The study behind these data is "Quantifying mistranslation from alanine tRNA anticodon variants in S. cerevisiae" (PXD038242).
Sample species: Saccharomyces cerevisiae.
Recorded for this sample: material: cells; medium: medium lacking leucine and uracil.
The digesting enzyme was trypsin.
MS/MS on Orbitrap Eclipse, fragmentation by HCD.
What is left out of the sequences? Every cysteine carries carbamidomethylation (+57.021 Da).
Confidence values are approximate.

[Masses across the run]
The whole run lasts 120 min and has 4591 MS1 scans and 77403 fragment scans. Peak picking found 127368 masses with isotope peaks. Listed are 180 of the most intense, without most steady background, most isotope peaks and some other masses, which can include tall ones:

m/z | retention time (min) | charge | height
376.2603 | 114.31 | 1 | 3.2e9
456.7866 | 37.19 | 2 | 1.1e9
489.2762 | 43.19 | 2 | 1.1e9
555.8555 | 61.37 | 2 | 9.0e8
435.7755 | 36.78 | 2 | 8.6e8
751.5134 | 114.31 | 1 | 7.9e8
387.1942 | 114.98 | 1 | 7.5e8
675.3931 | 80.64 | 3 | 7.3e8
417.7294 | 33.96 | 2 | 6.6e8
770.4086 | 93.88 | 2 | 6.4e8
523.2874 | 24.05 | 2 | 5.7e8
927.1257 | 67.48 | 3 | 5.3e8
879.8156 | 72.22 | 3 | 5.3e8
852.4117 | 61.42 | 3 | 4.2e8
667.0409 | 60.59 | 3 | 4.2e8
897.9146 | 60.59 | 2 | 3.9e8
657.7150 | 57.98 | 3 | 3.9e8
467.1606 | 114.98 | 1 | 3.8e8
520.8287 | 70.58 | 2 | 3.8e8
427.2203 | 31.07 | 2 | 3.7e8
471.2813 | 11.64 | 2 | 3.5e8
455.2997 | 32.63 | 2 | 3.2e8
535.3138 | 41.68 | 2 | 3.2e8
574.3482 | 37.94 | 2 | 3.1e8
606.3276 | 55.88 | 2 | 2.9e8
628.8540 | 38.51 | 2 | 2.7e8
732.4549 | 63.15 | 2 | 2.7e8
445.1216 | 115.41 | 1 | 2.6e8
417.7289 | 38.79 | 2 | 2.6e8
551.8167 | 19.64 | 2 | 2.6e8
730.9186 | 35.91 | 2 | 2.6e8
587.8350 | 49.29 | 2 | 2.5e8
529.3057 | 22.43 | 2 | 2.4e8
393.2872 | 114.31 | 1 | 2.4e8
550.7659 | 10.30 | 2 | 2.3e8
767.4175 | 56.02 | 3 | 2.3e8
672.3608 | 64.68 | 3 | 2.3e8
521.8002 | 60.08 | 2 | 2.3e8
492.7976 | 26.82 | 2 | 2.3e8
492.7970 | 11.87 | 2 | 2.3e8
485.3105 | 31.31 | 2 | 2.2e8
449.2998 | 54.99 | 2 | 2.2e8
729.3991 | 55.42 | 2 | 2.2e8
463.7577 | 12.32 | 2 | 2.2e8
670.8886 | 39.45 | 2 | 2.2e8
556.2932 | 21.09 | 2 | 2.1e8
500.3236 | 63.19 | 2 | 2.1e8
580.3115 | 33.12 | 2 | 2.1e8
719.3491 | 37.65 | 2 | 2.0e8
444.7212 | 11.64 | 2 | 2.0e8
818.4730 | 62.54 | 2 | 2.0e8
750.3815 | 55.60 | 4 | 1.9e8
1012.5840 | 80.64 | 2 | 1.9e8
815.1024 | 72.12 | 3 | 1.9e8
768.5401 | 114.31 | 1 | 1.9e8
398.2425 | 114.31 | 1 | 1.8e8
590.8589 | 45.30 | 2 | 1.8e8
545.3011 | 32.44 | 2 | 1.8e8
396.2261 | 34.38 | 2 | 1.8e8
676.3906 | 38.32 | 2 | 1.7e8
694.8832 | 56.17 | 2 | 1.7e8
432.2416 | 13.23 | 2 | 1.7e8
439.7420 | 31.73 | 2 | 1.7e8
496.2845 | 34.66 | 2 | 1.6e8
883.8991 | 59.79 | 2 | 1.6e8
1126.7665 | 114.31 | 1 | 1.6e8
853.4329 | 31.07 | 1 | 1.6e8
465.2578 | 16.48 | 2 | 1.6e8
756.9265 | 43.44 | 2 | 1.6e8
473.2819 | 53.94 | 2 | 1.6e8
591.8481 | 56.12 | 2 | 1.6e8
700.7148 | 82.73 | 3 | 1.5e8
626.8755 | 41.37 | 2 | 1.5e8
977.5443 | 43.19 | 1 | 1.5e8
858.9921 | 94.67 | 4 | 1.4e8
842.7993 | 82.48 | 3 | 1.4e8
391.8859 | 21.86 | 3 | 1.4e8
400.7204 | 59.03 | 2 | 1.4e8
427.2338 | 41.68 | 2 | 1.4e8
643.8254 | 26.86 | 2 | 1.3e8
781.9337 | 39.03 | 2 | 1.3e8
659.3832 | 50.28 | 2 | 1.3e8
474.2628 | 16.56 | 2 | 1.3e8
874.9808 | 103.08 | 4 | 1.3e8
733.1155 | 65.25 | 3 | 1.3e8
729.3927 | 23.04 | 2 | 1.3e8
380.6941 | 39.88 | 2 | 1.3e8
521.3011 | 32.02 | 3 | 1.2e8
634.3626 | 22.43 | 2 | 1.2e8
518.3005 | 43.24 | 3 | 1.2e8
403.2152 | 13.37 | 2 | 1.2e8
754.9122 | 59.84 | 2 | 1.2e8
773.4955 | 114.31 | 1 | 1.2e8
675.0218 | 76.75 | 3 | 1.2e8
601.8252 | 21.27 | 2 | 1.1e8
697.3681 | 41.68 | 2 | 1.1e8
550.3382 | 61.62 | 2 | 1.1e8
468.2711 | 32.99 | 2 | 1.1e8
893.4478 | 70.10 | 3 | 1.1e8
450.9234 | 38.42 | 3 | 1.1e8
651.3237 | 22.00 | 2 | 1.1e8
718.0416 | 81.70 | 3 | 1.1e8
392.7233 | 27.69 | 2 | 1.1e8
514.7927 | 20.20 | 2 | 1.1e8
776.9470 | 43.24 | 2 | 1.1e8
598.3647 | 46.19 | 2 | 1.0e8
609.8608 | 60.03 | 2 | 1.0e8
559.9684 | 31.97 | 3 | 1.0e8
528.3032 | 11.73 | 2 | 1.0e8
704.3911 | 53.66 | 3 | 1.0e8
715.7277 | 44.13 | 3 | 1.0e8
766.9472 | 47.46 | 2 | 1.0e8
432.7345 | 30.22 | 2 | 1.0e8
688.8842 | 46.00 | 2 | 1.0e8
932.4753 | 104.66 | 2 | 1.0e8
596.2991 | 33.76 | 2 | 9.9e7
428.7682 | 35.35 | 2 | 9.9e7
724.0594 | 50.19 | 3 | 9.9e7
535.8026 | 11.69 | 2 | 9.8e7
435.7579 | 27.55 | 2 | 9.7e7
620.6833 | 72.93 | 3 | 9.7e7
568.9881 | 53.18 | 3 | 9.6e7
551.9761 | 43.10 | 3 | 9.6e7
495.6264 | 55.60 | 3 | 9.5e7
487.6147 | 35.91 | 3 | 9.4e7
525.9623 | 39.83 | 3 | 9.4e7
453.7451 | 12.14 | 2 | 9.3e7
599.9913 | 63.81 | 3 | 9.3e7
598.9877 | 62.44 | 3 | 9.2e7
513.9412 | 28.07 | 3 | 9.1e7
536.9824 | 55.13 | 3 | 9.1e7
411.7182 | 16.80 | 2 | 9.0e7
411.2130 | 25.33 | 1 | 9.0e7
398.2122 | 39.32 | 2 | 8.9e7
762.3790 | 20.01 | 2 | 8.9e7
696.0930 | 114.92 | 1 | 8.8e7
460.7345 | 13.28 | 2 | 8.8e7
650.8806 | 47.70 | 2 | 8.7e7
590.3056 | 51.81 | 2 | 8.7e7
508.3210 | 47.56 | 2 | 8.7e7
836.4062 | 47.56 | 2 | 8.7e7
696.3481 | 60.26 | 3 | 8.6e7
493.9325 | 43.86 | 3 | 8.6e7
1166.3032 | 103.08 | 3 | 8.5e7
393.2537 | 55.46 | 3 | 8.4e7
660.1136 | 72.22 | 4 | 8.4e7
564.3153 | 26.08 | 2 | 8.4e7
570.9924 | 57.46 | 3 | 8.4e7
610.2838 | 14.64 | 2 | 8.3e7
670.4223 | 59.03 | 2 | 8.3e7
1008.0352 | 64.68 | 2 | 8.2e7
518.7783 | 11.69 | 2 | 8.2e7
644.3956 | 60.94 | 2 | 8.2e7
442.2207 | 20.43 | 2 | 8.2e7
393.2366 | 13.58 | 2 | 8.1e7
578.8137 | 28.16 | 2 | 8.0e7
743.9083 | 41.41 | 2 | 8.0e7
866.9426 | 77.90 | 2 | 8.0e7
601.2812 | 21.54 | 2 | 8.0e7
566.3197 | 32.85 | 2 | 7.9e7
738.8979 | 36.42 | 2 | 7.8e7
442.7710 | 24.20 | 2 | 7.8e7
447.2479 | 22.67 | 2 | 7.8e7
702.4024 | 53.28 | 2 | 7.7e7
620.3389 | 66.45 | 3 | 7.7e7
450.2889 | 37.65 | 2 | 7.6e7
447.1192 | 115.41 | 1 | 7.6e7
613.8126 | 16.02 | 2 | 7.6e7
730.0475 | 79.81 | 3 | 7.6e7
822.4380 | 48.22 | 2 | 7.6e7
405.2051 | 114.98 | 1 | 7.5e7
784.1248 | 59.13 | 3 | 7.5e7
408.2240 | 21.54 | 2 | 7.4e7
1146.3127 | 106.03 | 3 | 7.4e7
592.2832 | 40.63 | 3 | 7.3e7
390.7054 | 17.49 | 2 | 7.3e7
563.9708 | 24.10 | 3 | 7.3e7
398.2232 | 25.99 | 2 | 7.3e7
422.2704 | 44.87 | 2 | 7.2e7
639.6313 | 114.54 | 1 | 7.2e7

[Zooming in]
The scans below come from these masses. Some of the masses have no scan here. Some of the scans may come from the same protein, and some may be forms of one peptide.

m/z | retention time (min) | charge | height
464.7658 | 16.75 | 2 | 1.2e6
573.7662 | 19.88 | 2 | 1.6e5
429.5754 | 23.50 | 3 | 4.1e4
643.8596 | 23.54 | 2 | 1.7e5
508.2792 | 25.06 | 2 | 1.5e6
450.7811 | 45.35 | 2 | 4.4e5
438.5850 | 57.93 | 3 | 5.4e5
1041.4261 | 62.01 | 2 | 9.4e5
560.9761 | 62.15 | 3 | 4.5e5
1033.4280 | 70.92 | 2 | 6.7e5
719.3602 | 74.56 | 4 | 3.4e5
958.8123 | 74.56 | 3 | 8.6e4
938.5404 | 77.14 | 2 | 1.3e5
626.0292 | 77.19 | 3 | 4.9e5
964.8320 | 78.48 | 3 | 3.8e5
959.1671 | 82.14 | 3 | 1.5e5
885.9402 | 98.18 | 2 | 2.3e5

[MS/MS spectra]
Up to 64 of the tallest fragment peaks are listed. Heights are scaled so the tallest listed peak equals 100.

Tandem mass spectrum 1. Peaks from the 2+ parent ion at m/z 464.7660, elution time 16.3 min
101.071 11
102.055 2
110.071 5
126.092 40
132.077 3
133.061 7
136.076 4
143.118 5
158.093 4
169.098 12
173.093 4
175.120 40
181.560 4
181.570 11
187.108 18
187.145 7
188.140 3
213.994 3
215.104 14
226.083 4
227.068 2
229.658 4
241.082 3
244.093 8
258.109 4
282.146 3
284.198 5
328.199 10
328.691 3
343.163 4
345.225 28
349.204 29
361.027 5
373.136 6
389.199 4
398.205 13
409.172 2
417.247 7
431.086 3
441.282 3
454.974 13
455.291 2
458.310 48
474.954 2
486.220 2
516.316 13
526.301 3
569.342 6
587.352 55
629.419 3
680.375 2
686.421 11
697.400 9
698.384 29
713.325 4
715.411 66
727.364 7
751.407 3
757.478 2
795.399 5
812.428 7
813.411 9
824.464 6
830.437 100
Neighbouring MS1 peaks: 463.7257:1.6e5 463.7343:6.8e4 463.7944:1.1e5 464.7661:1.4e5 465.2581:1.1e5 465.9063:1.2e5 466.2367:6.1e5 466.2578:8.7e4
Possible sequences:
  NQK[Acetyl]VIER - likely, 70%
Source protein: Serine/threonine-protein kinase PKH2 (PKH2, Q12236), if the peptide is right
Explained peaks: immonium Q at 101.071; immonium E at 102.055; immonium K(ac)-NH3 at 126.092; immonium K(ac) at 143.118; y1-NH3 at 158.093; y1 at 175.120; b2-NH3 at 226.083; y3 at 417.247; y4 at 516.316; y5 at 686.421

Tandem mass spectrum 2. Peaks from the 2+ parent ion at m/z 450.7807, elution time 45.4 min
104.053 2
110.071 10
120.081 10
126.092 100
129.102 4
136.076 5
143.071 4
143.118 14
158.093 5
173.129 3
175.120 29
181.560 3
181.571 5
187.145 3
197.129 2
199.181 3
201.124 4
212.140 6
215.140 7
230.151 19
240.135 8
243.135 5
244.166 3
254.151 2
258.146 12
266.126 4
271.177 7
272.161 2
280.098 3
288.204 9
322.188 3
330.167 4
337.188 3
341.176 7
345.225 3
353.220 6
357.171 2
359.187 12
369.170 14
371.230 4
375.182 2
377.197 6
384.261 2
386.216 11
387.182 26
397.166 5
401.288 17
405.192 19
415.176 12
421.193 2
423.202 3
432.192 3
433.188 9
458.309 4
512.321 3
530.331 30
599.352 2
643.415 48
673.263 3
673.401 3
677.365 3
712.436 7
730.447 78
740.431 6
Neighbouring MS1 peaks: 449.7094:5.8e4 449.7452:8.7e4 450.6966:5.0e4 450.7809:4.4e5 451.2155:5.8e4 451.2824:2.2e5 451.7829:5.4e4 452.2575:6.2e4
Possible sequences:
  K[Acetyl]SLLIER - likely, 65%
Source protein: Guanine nucleotide exchange factor LTE1 (LTE1, P07866), if the peptide is right
Explained peaks: immonium K(ac)-NH3 at 126.092; a1 at 143.118; y1-NH3 at 158.093; SL-CO internal at 173.129; y1 at 175.120; SL internal at 201.124; IE-CO internal at 215.140; a2 at 230.151; b2-H2O at 240.135; IE internal at 243.135; b2 at 258.146; b3-H2O at 353.220; b3 at 371.230; y4-H2O at 512.321; y4 at 530.331; y5 at 643.415; y6-H2O at 712.436; y6 at 730.447

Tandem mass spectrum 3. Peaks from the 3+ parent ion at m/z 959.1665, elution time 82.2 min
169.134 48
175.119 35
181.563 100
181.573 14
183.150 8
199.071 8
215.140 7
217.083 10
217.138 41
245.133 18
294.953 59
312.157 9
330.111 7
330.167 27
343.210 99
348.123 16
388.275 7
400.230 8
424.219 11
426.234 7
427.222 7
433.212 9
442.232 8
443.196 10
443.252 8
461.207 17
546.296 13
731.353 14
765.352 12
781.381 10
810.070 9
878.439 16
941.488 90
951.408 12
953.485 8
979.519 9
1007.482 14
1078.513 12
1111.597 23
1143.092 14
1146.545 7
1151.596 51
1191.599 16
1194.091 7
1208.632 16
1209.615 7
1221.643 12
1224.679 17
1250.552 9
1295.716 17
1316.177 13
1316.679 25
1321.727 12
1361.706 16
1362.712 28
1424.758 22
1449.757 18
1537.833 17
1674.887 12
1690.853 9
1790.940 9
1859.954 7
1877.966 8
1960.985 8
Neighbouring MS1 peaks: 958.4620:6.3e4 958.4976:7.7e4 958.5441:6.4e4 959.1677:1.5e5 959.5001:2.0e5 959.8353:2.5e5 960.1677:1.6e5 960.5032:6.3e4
Possible sequences:
  LMSELPSLQSDHLEALK[Acetyl]PICLDPAR - near certain, 99%
Source protein: Pre-tRNA-processing protein PTA1 (PTA1, Q01329)
Explained peaks: y1 at 175.119; SE-H2O internal at 199.071; SE internal at 217.083; a2 at 217.138; b2 at 245.133; SEL-H2O internal at 312.157; MSE-H2O internal at 330.111; SEL internal at 330.167; y3 at 343.210; MSE internal at 348.123; PSLQ internal at 426.234; SELP internal at 427.222; a4 at 433.212; b4-H2O at 443.196; b4 at 461.207; y6 at 731.353; y8 at 941.488; precursor-NH3^3+ at 953.485; y9 at 1111.597; y20-NH3^2+ at 1143.092; y20^2+ at 1151.596; b21^2+ at 1209.615; y10 at 1224.679; y11 at 1295.716; y23^2+ at 1316.177; y23^2+ isotope at 1316.679; y12 at 1424.758; y13 at 1537.833; y14 at 1674.887; y16-NH3 at 1859.954

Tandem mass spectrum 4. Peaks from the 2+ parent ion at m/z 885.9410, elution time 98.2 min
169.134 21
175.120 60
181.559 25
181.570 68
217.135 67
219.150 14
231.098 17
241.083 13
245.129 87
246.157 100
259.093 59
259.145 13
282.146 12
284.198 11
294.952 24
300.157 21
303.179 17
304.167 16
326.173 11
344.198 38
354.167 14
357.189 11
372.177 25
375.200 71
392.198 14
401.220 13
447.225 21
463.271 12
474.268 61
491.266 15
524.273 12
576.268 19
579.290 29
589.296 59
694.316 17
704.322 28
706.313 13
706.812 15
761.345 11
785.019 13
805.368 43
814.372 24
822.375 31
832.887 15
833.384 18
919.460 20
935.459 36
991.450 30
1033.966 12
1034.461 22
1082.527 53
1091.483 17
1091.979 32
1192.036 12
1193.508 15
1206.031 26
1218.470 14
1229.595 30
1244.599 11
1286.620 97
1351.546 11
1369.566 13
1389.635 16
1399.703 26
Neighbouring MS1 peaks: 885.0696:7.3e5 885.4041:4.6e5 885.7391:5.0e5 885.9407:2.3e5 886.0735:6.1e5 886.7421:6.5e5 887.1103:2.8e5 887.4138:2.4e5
Possible sequences:
  EELLGFFIQDFEQR - near certain, 99%
Source protein: Pre-tRNA-processing protein PTA1 (PTA1, Q01329)
Explained peaks: y1 at 175.120; a2 at 231.098; b2-H2O at 241.083; b2 at 259.093; LLG internal at 284.198; y2 at 303.179; b3-H2O at 354.167; b3 at 372.177; b5-H2O at 524.273; y4 at 579.290; y5 at 694.316; y6 at 822.375; y7 at 935.459; y8 at 1082.527; y9 at 1229.595; y10 at 1286.620; y11 at 1399.703

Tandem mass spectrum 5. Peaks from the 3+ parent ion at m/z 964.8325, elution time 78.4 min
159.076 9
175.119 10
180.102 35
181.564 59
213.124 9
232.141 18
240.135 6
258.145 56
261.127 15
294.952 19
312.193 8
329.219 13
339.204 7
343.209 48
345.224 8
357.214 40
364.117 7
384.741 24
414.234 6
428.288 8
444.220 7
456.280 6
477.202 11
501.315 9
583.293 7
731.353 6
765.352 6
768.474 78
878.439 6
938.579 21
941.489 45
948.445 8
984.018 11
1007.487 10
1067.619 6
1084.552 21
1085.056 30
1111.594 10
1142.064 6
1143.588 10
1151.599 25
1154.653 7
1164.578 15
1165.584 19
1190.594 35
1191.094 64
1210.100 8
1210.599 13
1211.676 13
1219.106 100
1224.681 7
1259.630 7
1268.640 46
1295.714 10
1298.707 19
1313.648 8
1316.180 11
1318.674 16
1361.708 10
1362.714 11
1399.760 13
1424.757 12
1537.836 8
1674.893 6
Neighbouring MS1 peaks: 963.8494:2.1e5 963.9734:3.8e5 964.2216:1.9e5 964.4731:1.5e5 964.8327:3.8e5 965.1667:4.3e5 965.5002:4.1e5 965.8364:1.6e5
Possible sequences:
  LM[Oxidation]SELPSLQSDHLEALK[Acetyl]PICLDPAR with an M+1 precursor - near certain, 99%
Source protein: Pre-tRNA-processing protein PTA1 (PTA1, Q01329)
Explained peaks: y1 at 175.119; b2 at 261.127; y3 at 343.209; M[Oxidation]SE internal at 364.117; b4 at 477.202; y6 at 731.353; y8 at 941.489; y9 at 1111.594; y20^2+ at 1151.599; y10 at 1224.681; y11 at 1295.714; y23^2+ at 1316.180; y12 at 1424.757; y13 at 1537.836; y14 at 1674.893

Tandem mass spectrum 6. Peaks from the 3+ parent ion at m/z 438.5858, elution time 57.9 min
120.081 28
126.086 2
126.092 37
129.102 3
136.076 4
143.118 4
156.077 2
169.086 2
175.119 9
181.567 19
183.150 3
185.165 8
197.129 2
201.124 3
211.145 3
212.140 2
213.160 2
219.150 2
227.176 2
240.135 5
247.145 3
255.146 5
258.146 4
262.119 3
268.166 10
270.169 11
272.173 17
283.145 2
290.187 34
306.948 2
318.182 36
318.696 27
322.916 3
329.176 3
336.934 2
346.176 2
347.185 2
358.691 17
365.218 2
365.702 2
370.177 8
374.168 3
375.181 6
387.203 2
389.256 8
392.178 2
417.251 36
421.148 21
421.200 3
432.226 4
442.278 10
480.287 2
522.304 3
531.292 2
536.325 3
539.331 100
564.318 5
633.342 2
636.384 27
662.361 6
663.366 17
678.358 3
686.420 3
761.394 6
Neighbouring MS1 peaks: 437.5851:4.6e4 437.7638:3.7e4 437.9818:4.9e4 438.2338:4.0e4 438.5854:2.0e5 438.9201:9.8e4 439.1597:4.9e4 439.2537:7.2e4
Possible sequences:
  K[Acetyl]FVFNPPK[Acetyl]PR - very likely, 90%
Source protein: Cytochrome c1, heme protein, mitochondrial (CYT1, P07143)
Explained peaks: immonium F at 120.081; immonium K(ac)-NH3 at 126.092; a1 at 143.118; y1 at 175.119; FV-CO internal at 219.150; FV internal at 247.145; y2-NH3 at 255.146; FN internal at 262.119; PK[Acetyl] internal at 268.166; y4^2+ at 270.169; y2 at 272.173; a2 at 290.187; b2 at 318.182; y5^2+ at 318.696; PPK[Acetyl] internal at 365.218; a3 at 389.256; b3 at 417.251; y3 at 442.278; y4-NH3 at 522.304; a4 at 536.325; y4 at 539.331; b4 at 564.318; y5 at 636.384; b5 at 678.358

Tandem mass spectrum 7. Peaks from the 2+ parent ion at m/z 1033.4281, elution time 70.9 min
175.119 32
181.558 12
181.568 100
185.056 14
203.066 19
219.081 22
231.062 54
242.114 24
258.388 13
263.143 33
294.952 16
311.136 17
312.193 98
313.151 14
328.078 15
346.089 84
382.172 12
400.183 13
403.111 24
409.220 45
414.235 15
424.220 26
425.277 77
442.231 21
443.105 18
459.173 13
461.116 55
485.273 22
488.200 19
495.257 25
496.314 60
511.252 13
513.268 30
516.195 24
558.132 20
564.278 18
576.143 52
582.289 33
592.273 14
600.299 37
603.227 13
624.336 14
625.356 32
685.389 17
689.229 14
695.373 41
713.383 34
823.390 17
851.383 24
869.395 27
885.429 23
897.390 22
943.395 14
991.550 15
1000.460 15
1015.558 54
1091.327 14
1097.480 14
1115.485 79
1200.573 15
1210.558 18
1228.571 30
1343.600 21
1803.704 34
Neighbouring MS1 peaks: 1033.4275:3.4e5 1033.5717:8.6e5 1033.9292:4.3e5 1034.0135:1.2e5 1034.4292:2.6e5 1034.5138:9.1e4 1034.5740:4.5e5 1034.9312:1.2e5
Possible sequences:
  APGSSLSIGDDDIDDDDDMI - near certain, 99%
Source protein: Golgi apparatus membrane protein TVP15 (TVP15, Q03860)
Explained peaks: PGS internal at 242.114; y2 at 263.143; b4 at 313.151; DDD internal at 346.089; b5-H2O at 382.172; b5 at 400.183; GDDD internal at 403.111; PGSSL internal at 442.231; DDDI internal at 459.173; DDDD internal at 461.116; a6 at 485.273; b6-H2O at 495.257; b6 at 513.268; b7-H2O at 582.289; b7 at 600.299; a8 at 685.389; b8-H2O at 695.373; b8 at 713.383; b10 at 885.429; b11 at 1000.460; b12-H2O at 1097.480; b12 at 1115.485; a13 at 1200.573; b13-H2O at 1210.558; b13 at 1228.571; b14 at 1343.600; b18 at 1803.704

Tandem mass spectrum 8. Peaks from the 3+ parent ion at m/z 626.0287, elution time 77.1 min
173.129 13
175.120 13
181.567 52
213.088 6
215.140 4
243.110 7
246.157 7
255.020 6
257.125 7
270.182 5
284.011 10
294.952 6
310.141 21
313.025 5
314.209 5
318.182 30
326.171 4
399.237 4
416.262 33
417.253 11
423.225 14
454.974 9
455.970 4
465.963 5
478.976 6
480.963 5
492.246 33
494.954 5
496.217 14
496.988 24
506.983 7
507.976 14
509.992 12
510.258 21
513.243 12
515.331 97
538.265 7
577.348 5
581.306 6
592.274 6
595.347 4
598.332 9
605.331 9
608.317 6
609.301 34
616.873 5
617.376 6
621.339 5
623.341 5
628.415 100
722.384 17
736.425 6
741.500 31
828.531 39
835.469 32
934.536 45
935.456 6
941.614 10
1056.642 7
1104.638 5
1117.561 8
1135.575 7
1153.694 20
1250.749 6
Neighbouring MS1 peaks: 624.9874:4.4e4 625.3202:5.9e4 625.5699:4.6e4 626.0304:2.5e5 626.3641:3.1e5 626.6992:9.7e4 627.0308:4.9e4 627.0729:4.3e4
Possible sequences:
  AANQGALPPDLSLIVK[Acetyl]AR - near certain, 99%
Source protein: Cytochrome c1, heme protein, mitochondrial (CYT1, P07143)
Explained peaks: y1 at 175.120; PD internal at 213.088; NQ internal at 243.110; y2 at 246.157; b3 at 257.125; VK[Acetyl] internal at 270.182; PPD internal at 310.141; LSL internal at 314.209; PDL internal at 326.171; y3-NH3 at 399.237; y3 at 416.262; LPPD internal at 423.225; b6-NH3 at 496.217; PPDLS internal at 510.258; b6 at 513.243; y4 at 515.331; y10^2+ at 577.348; b7-H2O at 608.317; b7-NH3 at 609.301; y11-H2O^2+ at 616.873; y11-H2O^2+ isotope at 617.376; PPDLSL internal at 623.341; y5 at 628.415; y6 at 741.500; y7 at 828.531; b10 at 935.456; y8 at 941.614; y9 at 1056.642; b12-H2O at 1117.561; b12 at 1135.575; y10 at 1153.694; y11 at 1250.749

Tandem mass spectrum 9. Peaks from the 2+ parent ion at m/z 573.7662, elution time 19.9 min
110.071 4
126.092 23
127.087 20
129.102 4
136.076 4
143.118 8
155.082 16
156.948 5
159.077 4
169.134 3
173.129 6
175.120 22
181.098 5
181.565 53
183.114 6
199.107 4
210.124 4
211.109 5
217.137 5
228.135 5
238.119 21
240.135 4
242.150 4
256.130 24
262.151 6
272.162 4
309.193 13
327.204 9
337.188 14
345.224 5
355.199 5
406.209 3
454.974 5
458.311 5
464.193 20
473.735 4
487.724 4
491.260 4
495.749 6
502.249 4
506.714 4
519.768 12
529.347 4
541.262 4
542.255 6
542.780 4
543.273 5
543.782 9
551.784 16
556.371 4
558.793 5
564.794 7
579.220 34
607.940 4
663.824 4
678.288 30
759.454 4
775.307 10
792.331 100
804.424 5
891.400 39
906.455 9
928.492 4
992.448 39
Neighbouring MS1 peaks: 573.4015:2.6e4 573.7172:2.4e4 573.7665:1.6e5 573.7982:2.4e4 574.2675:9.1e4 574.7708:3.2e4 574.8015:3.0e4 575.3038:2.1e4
Possible sequences:
  GPTVNVDCER - near certain, 99%
Source protein: Guanine nucleotide exchange factor LTE1 (LTE1, P07866)
Explained peaks: a2 at 127.087; b2 at 155.082; y1 at 175.120; PT-H2O internal at 181.098; PT internal at 199.107; a3 at 228.135; b3-H2O at 238.119; b3 at 256.130; a4 at 327.204; b4-H2O at 337.188; b4 at 355.199; y3 at 464.193; y8-H2O^2+ at 487.724; y4 at 579.220; y5 at 678.288; y6-NH3 at 775.307; y6 at 792.331; y7 at 891.400; y8 at 992.448

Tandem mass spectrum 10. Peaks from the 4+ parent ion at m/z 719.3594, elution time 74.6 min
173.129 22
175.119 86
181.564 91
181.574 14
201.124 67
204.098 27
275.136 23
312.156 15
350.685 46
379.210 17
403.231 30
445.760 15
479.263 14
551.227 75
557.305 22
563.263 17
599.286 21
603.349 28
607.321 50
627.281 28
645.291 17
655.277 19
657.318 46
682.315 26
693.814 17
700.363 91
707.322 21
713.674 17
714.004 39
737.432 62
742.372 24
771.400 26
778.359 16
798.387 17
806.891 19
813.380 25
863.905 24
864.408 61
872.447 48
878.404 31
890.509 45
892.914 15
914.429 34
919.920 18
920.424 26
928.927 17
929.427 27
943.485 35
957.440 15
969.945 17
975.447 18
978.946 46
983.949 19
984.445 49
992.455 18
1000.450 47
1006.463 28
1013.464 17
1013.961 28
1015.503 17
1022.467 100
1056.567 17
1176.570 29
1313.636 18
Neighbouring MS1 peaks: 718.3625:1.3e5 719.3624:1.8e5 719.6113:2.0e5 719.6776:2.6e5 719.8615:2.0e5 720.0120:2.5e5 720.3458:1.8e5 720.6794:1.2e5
Possible sequences:
  DLLHQLK[Acetyl]QEDEGLHK[Acetyl]QCDSLLDR - very likely, 90%
Source protein: Pre-tRNA-processing protein PTA1 (PTA1, Q01329)
Explained peaks: y1 at 175.119; a2 at 201.124; y6-H2O^2+ at 350.685; LHQ internal at 379.210; y3 at 403.231; b7^2+ at 445.760; b4 at 479.263; y5 at 603.349; b5 at 607.321; y10^2+ at 657.318; y6-H2O at 700.363; y12^2+ at 742.372; y13-NH3^2+ at 798.387; y13^2+ at 806.891; y14^2+ at 864.408; y7 at 878.404; b7 at 890.509; y15-H2O^2+ at 919.920; y15-NH3^2+ at 920.424; y15^2+ at 928.927; y15^2+ isotope at 929.427; y16-H2O^2+ at 983.949; y16-NH3^2+ at 984.445; y8 at 1006.463; y9 at 1176.570; y10 at 1313.636

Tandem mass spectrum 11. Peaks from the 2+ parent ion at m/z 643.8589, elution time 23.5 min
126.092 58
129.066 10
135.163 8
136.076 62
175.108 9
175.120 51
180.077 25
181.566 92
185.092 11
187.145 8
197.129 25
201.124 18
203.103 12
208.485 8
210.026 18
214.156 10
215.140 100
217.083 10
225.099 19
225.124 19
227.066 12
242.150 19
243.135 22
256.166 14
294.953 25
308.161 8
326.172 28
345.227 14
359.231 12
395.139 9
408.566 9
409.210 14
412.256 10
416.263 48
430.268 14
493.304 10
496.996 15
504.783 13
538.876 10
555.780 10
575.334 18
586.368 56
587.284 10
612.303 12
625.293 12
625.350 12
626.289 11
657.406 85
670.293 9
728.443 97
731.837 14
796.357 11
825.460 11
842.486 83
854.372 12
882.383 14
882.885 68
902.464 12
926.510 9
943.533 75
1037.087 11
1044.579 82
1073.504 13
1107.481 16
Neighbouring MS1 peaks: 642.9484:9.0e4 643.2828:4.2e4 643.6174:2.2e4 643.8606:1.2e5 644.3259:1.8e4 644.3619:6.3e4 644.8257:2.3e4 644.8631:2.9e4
Possible sequences:
  EITTNAAK[Acetyl]AK[Acetyl]R - very likely, 90%
Source protein: Guanine nucleotide exchange factor LTE1 (LTE1, P07866)
Explained peaks: immonium K(ac)-NH3 at 126.092; TT-CO internal at 175.108; y1 at 175.120; TT-H2O internal at 185.092; TT internal at 203.103; AK[Acetyl]-CO internal at 214.156; a2 at 215.140; b2-H2O at 225.124; AK[Acetyl] internal at 242.150; b2 at 243.135; b3-H2O at 326.172; y2 at 345.227; K[Acetyl]AK[Acetyl] internal at 412.256; y3 at 416.263; y4 at 586.368; b6-H2O at 612.303; y5 at 657.406; y6 at 728.443; y7-NH3 at 825.460; y7 at 842.486; y8-NH3 at 926.510; y8 at 943.533; y9 at 1044.579

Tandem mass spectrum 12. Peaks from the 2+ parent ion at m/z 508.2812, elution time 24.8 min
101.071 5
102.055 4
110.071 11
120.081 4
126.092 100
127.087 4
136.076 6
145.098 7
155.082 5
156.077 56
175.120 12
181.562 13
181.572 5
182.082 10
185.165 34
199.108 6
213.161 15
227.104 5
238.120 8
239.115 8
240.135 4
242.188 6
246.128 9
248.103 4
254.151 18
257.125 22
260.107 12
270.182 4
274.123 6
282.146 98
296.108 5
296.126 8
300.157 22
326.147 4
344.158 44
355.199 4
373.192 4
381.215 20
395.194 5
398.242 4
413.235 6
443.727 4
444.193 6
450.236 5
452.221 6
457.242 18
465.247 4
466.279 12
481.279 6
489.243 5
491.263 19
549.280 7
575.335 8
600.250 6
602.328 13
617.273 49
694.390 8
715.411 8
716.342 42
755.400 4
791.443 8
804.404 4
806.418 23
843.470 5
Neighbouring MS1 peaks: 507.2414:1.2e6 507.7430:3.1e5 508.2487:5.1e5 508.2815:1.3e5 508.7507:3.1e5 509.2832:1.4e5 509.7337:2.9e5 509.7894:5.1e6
Possible sequences:
  TAQILENAR - very likely, 85%
Source protein: Serine/threonine-protein kinase PKH2 (PKH2, Q12236)
Explained peaks: immonium Q at 101.071; immonium E at 102.055; a2 at 145.098; b2-H2O at 155.082; y1 at 175.120; y7-H2O^2+ at 413.235; y4 at 489.243; y5 at 602.328; y6 at 715.411; y7 at 843.470

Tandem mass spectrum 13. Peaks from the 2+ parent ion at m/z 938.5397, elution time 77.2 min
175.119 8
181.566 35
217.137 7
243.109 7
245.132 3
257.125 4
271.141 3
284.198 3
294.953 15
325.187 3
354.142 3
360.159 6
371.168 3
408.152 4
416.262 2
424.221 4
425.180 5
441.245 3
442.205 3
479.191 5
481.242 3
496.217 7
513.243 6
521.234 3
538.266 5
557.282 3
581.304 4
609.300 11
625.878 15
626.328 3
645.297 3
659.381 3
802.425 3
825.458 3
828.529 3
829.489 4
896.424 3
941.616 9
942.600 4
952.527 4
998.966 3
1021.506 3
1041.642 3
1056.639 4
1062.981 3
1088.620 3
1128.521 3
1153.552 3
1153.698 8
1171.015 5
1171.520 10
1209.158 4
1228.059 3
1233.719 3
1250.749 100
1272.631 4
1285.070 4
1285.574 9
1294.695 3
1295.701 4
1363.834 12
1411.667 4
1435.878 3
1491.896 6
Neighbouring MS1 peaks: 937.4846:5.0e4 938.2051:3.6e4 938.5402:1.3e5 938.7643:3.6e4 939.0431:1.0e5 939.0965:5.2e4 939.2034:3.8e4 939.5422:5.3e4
Same neutral mass as scan 8, in a different charge state and at about the same time. Shared peaks include that scan's b6, y1, y3, y7, y8, y9, y10 and y11.
Possible sequences:
  AANQGALPPDLSLIVK[Acetyl]AR - near certain, 99%
Source protein: Cytochrome c1, heme protein, mitochondrial (CYT1, P07143)
Explained peaks: y1 at 175.119; NQ internal at 243.109; b3 at 257.125; ANQG internal at 371.168; y3 at 416.262; b5-NH3 at 425.180; b5 at 442.205; b6-NH3 at 496.217; b6 at 513.243; b7-NH3 at 609.300; y11^2+ at 625.878; b7 at 626.328; b9-H2O at 802.425; y7 at 828.529; y8 at 941.616; y9 at 1056.639; y10 at 1153.698; y11-NH3 at 1233.719; y11 at 1250.749; y12 at 1363.834; y14 at 1491.896

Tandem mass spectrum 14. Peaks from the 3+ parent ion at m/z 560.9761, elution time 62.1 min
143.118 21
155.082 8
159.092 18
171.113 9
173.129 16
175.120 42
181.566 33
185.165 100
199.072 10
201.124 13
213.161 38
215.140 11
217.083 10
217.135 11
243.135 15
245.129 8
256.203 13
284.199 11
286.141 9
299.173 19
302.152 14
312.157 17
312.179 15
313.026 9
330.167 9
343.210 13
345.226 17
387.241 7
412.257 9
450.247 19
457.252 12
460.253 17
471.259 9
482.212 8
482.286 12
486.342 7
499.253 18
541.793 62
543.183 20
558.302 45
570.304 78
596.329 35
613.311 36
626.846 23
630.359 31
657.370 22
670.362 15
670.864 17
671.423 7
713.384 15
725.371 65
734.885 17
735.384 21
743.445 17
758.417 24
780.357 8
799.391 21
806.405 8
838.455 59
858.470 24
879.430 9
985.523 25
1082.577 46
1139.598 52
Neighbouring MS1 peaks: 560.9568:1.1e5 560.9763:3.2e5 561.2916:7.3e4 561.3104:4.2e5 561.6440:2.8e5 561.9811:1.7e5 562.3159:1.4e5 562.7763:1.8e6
Possible sequences:
  VLESLGPFLENK[Acetyl]HR - near certain, 99%
Source protein: Pre-tRNA-processing protein PTA1 (PTA1, Q01329)
Explained peaks: immonium K(ac) at 143.118; GP internal at 155.082; LG internal at 171.113; SL-CO internal at 173.129; y1 at 175.120; a2 at 185.165; ES-H2O internal at 199.072; SL internal at 201.124; b2 at 213.161; LE-CO internal at 215.140; ES internal at 217.083; PF-CO internal at 217.135; LE internal at 243.135; PF internal at 245.129; GPF internal at 302.152; LES-H2O internal at 312.157; y2 at 312.179; LES internal at 330.167; y3 at 482.286; y8^2+ at 541.793; y9^2+ at 570.304; y4 at 596.329; y10^2+ at 626.846; y11^2+ at 670.362; y11^2+ isotope at 670.864; y5 at 725.371; y12^2+ at 734.885; y12^2+ isotope at 735.384; y6 at 838.455; y7 at 985.523; y8 at 1082.577; y9 at 1139.598

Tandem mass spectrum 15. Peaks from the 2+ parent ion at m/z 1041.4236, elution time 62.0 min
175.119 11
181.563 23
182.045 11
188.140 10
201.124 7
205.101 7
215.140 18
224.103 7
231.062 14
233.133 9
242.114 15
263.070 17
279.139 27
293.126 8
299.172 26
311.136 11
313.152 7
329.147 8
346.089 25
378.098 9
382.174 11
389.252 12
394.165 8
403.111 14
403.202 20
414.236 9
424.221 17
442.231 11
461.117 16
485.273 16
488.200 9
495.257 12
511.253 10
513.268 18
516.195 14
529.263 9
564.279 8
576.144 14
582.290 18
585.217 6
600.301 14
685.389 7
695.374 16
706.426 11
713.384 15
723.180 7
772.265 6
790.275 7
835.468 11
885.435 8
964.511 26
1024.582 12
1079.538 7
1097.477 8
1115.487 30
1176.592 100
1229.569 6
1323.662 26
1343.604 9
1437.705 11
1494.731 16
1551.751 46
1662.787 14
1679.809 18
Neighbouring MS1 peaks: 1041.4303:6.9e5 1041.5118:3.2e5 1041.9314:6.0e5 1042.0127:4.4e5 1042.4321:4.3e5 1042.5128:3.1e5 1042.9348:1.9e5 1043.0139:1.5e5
Against scan 7, the neutral mass is about 15.99 Da heavier. The peaks in common include that scan's b4, b6, b7, b8, b10, b12 and b14. Moved by the same mass: that scan's y2 to 279.139.
Possible sequences:
  APGSSLSIGDDDIDDDDDM[Oxidation]I - very likely, 90%
Source protein: Golgi apparatus membrane protein TVP15 (TVP15, Q03860)
Explained peaks: y2-CH4SO at 215.140; PGS-H2O internal at 224.103; PGS internal at 242.114; y2 at 279.139; b4 at 313.152; PGSS internal at 329.147; DDD internal at 346.089; DDM[Oxidation] internal at 378.098; b5-H2O at 382.174; y3 at 394.165; GDDD internal at 403.111; PGSSL internal at 442.231; DDDD internal at 461.117; a6 at 485.273; b6-H2O at 495.257; b6 at 513.268; PGSSLS internal at 529.263; b7-H2O at 582.290; b7 at 600.301; a8 at 685.389; b8-H2O at 695.374; b8 at 713.384; y7-CH4SO at 790.275; b10 at 885.435; b12-H2O at 1097.477; b12 at 1115.487; b14 at 1343.604

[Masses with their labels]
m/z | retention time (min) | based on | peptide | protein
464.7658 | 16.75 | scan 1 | NQK[Acetyl]VIER (uncertain) | PKH2, if the peptide is right
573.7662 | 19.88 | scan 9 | GPTVNVDCER | LTE1
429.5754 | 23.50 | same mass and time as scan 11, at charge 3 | EITTNAAK[Acetyl]AK[Acetyl]R | LTE1
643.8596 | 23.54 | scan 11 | EITTNAAK[Acetyl]AK[Acetyl]R | LTE1
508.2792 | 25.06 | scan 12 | TAQILENAR | PKH2
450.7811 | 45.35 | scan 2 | K[Acetyl]SLLIER (uncertain) | LTE1, if the peptide is right
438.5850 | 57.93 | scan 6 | K[Acetyl]FVFNPPK[Acetyl]PR | CYT1
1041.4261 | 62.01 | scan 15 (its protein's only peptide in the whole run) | APGSSLSIGDDDIDDDDDM[Oxidation]I | TVP15 (rests on one peptide)
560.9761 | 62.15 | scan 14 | VLESLGPFLENK[Acetyl]HR | PTA1
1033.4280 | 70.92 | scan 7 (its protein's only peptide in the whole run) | APGSSLSIGDDDIDDDDDMI | TVP15 (rests on one peptide)
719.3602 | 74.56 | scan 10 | DLLHQLK[Acetyl]QEDEGLHK[Acetyl]QCDSLLDR | PTA1
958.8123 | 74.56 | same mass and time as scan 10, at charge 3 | DLLHQLK[Acetyl]QEDEGLHK[Acetyl]QCDSLLDR | PTA1
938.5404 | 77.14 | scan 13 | AANQGALPPDLSLIVK[Acetyl]AR | CYT1
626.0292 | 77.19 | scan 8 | AANQGALPPDLSLIVK[Acetyl]AR | CYT1
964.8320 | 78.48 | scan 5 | LM[Oxidation]SELPSLQSDHLEALK[Acetyl]PICLDPAR with an M+1 precursor | PTA1
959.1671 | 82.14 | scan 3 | LMSELPSLQSDHLEALK[Acetyl]PICLDPAR | PTA1
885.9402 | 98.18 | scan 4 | EELLGFFIQDFEQR | PTA1

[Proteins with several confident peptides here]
- Scans 3, 4, 5, 10 and 14: 4 peptides of Pre-tRNA-processing protein PTA1 (PTA1, Q01329). These scans cover residues 649-662, 694-707, 713-737 and 761-783 of its 785 residues.
- Scans 6, 8 and 13: 2 peptides of Cytochrome c1, heme protein, mitochondrial (CYT1, P07143). These scans cover residues 167-184 and 299-308 of its 309 residues.
- Scans 9 and 11: 2 peptides of Guanine nucleotide exchange factor LTE1 (LTE1, P07866). These scans cover residues 83-93 and 475-484 of its 1435 residues. Scan 2 may belong here too.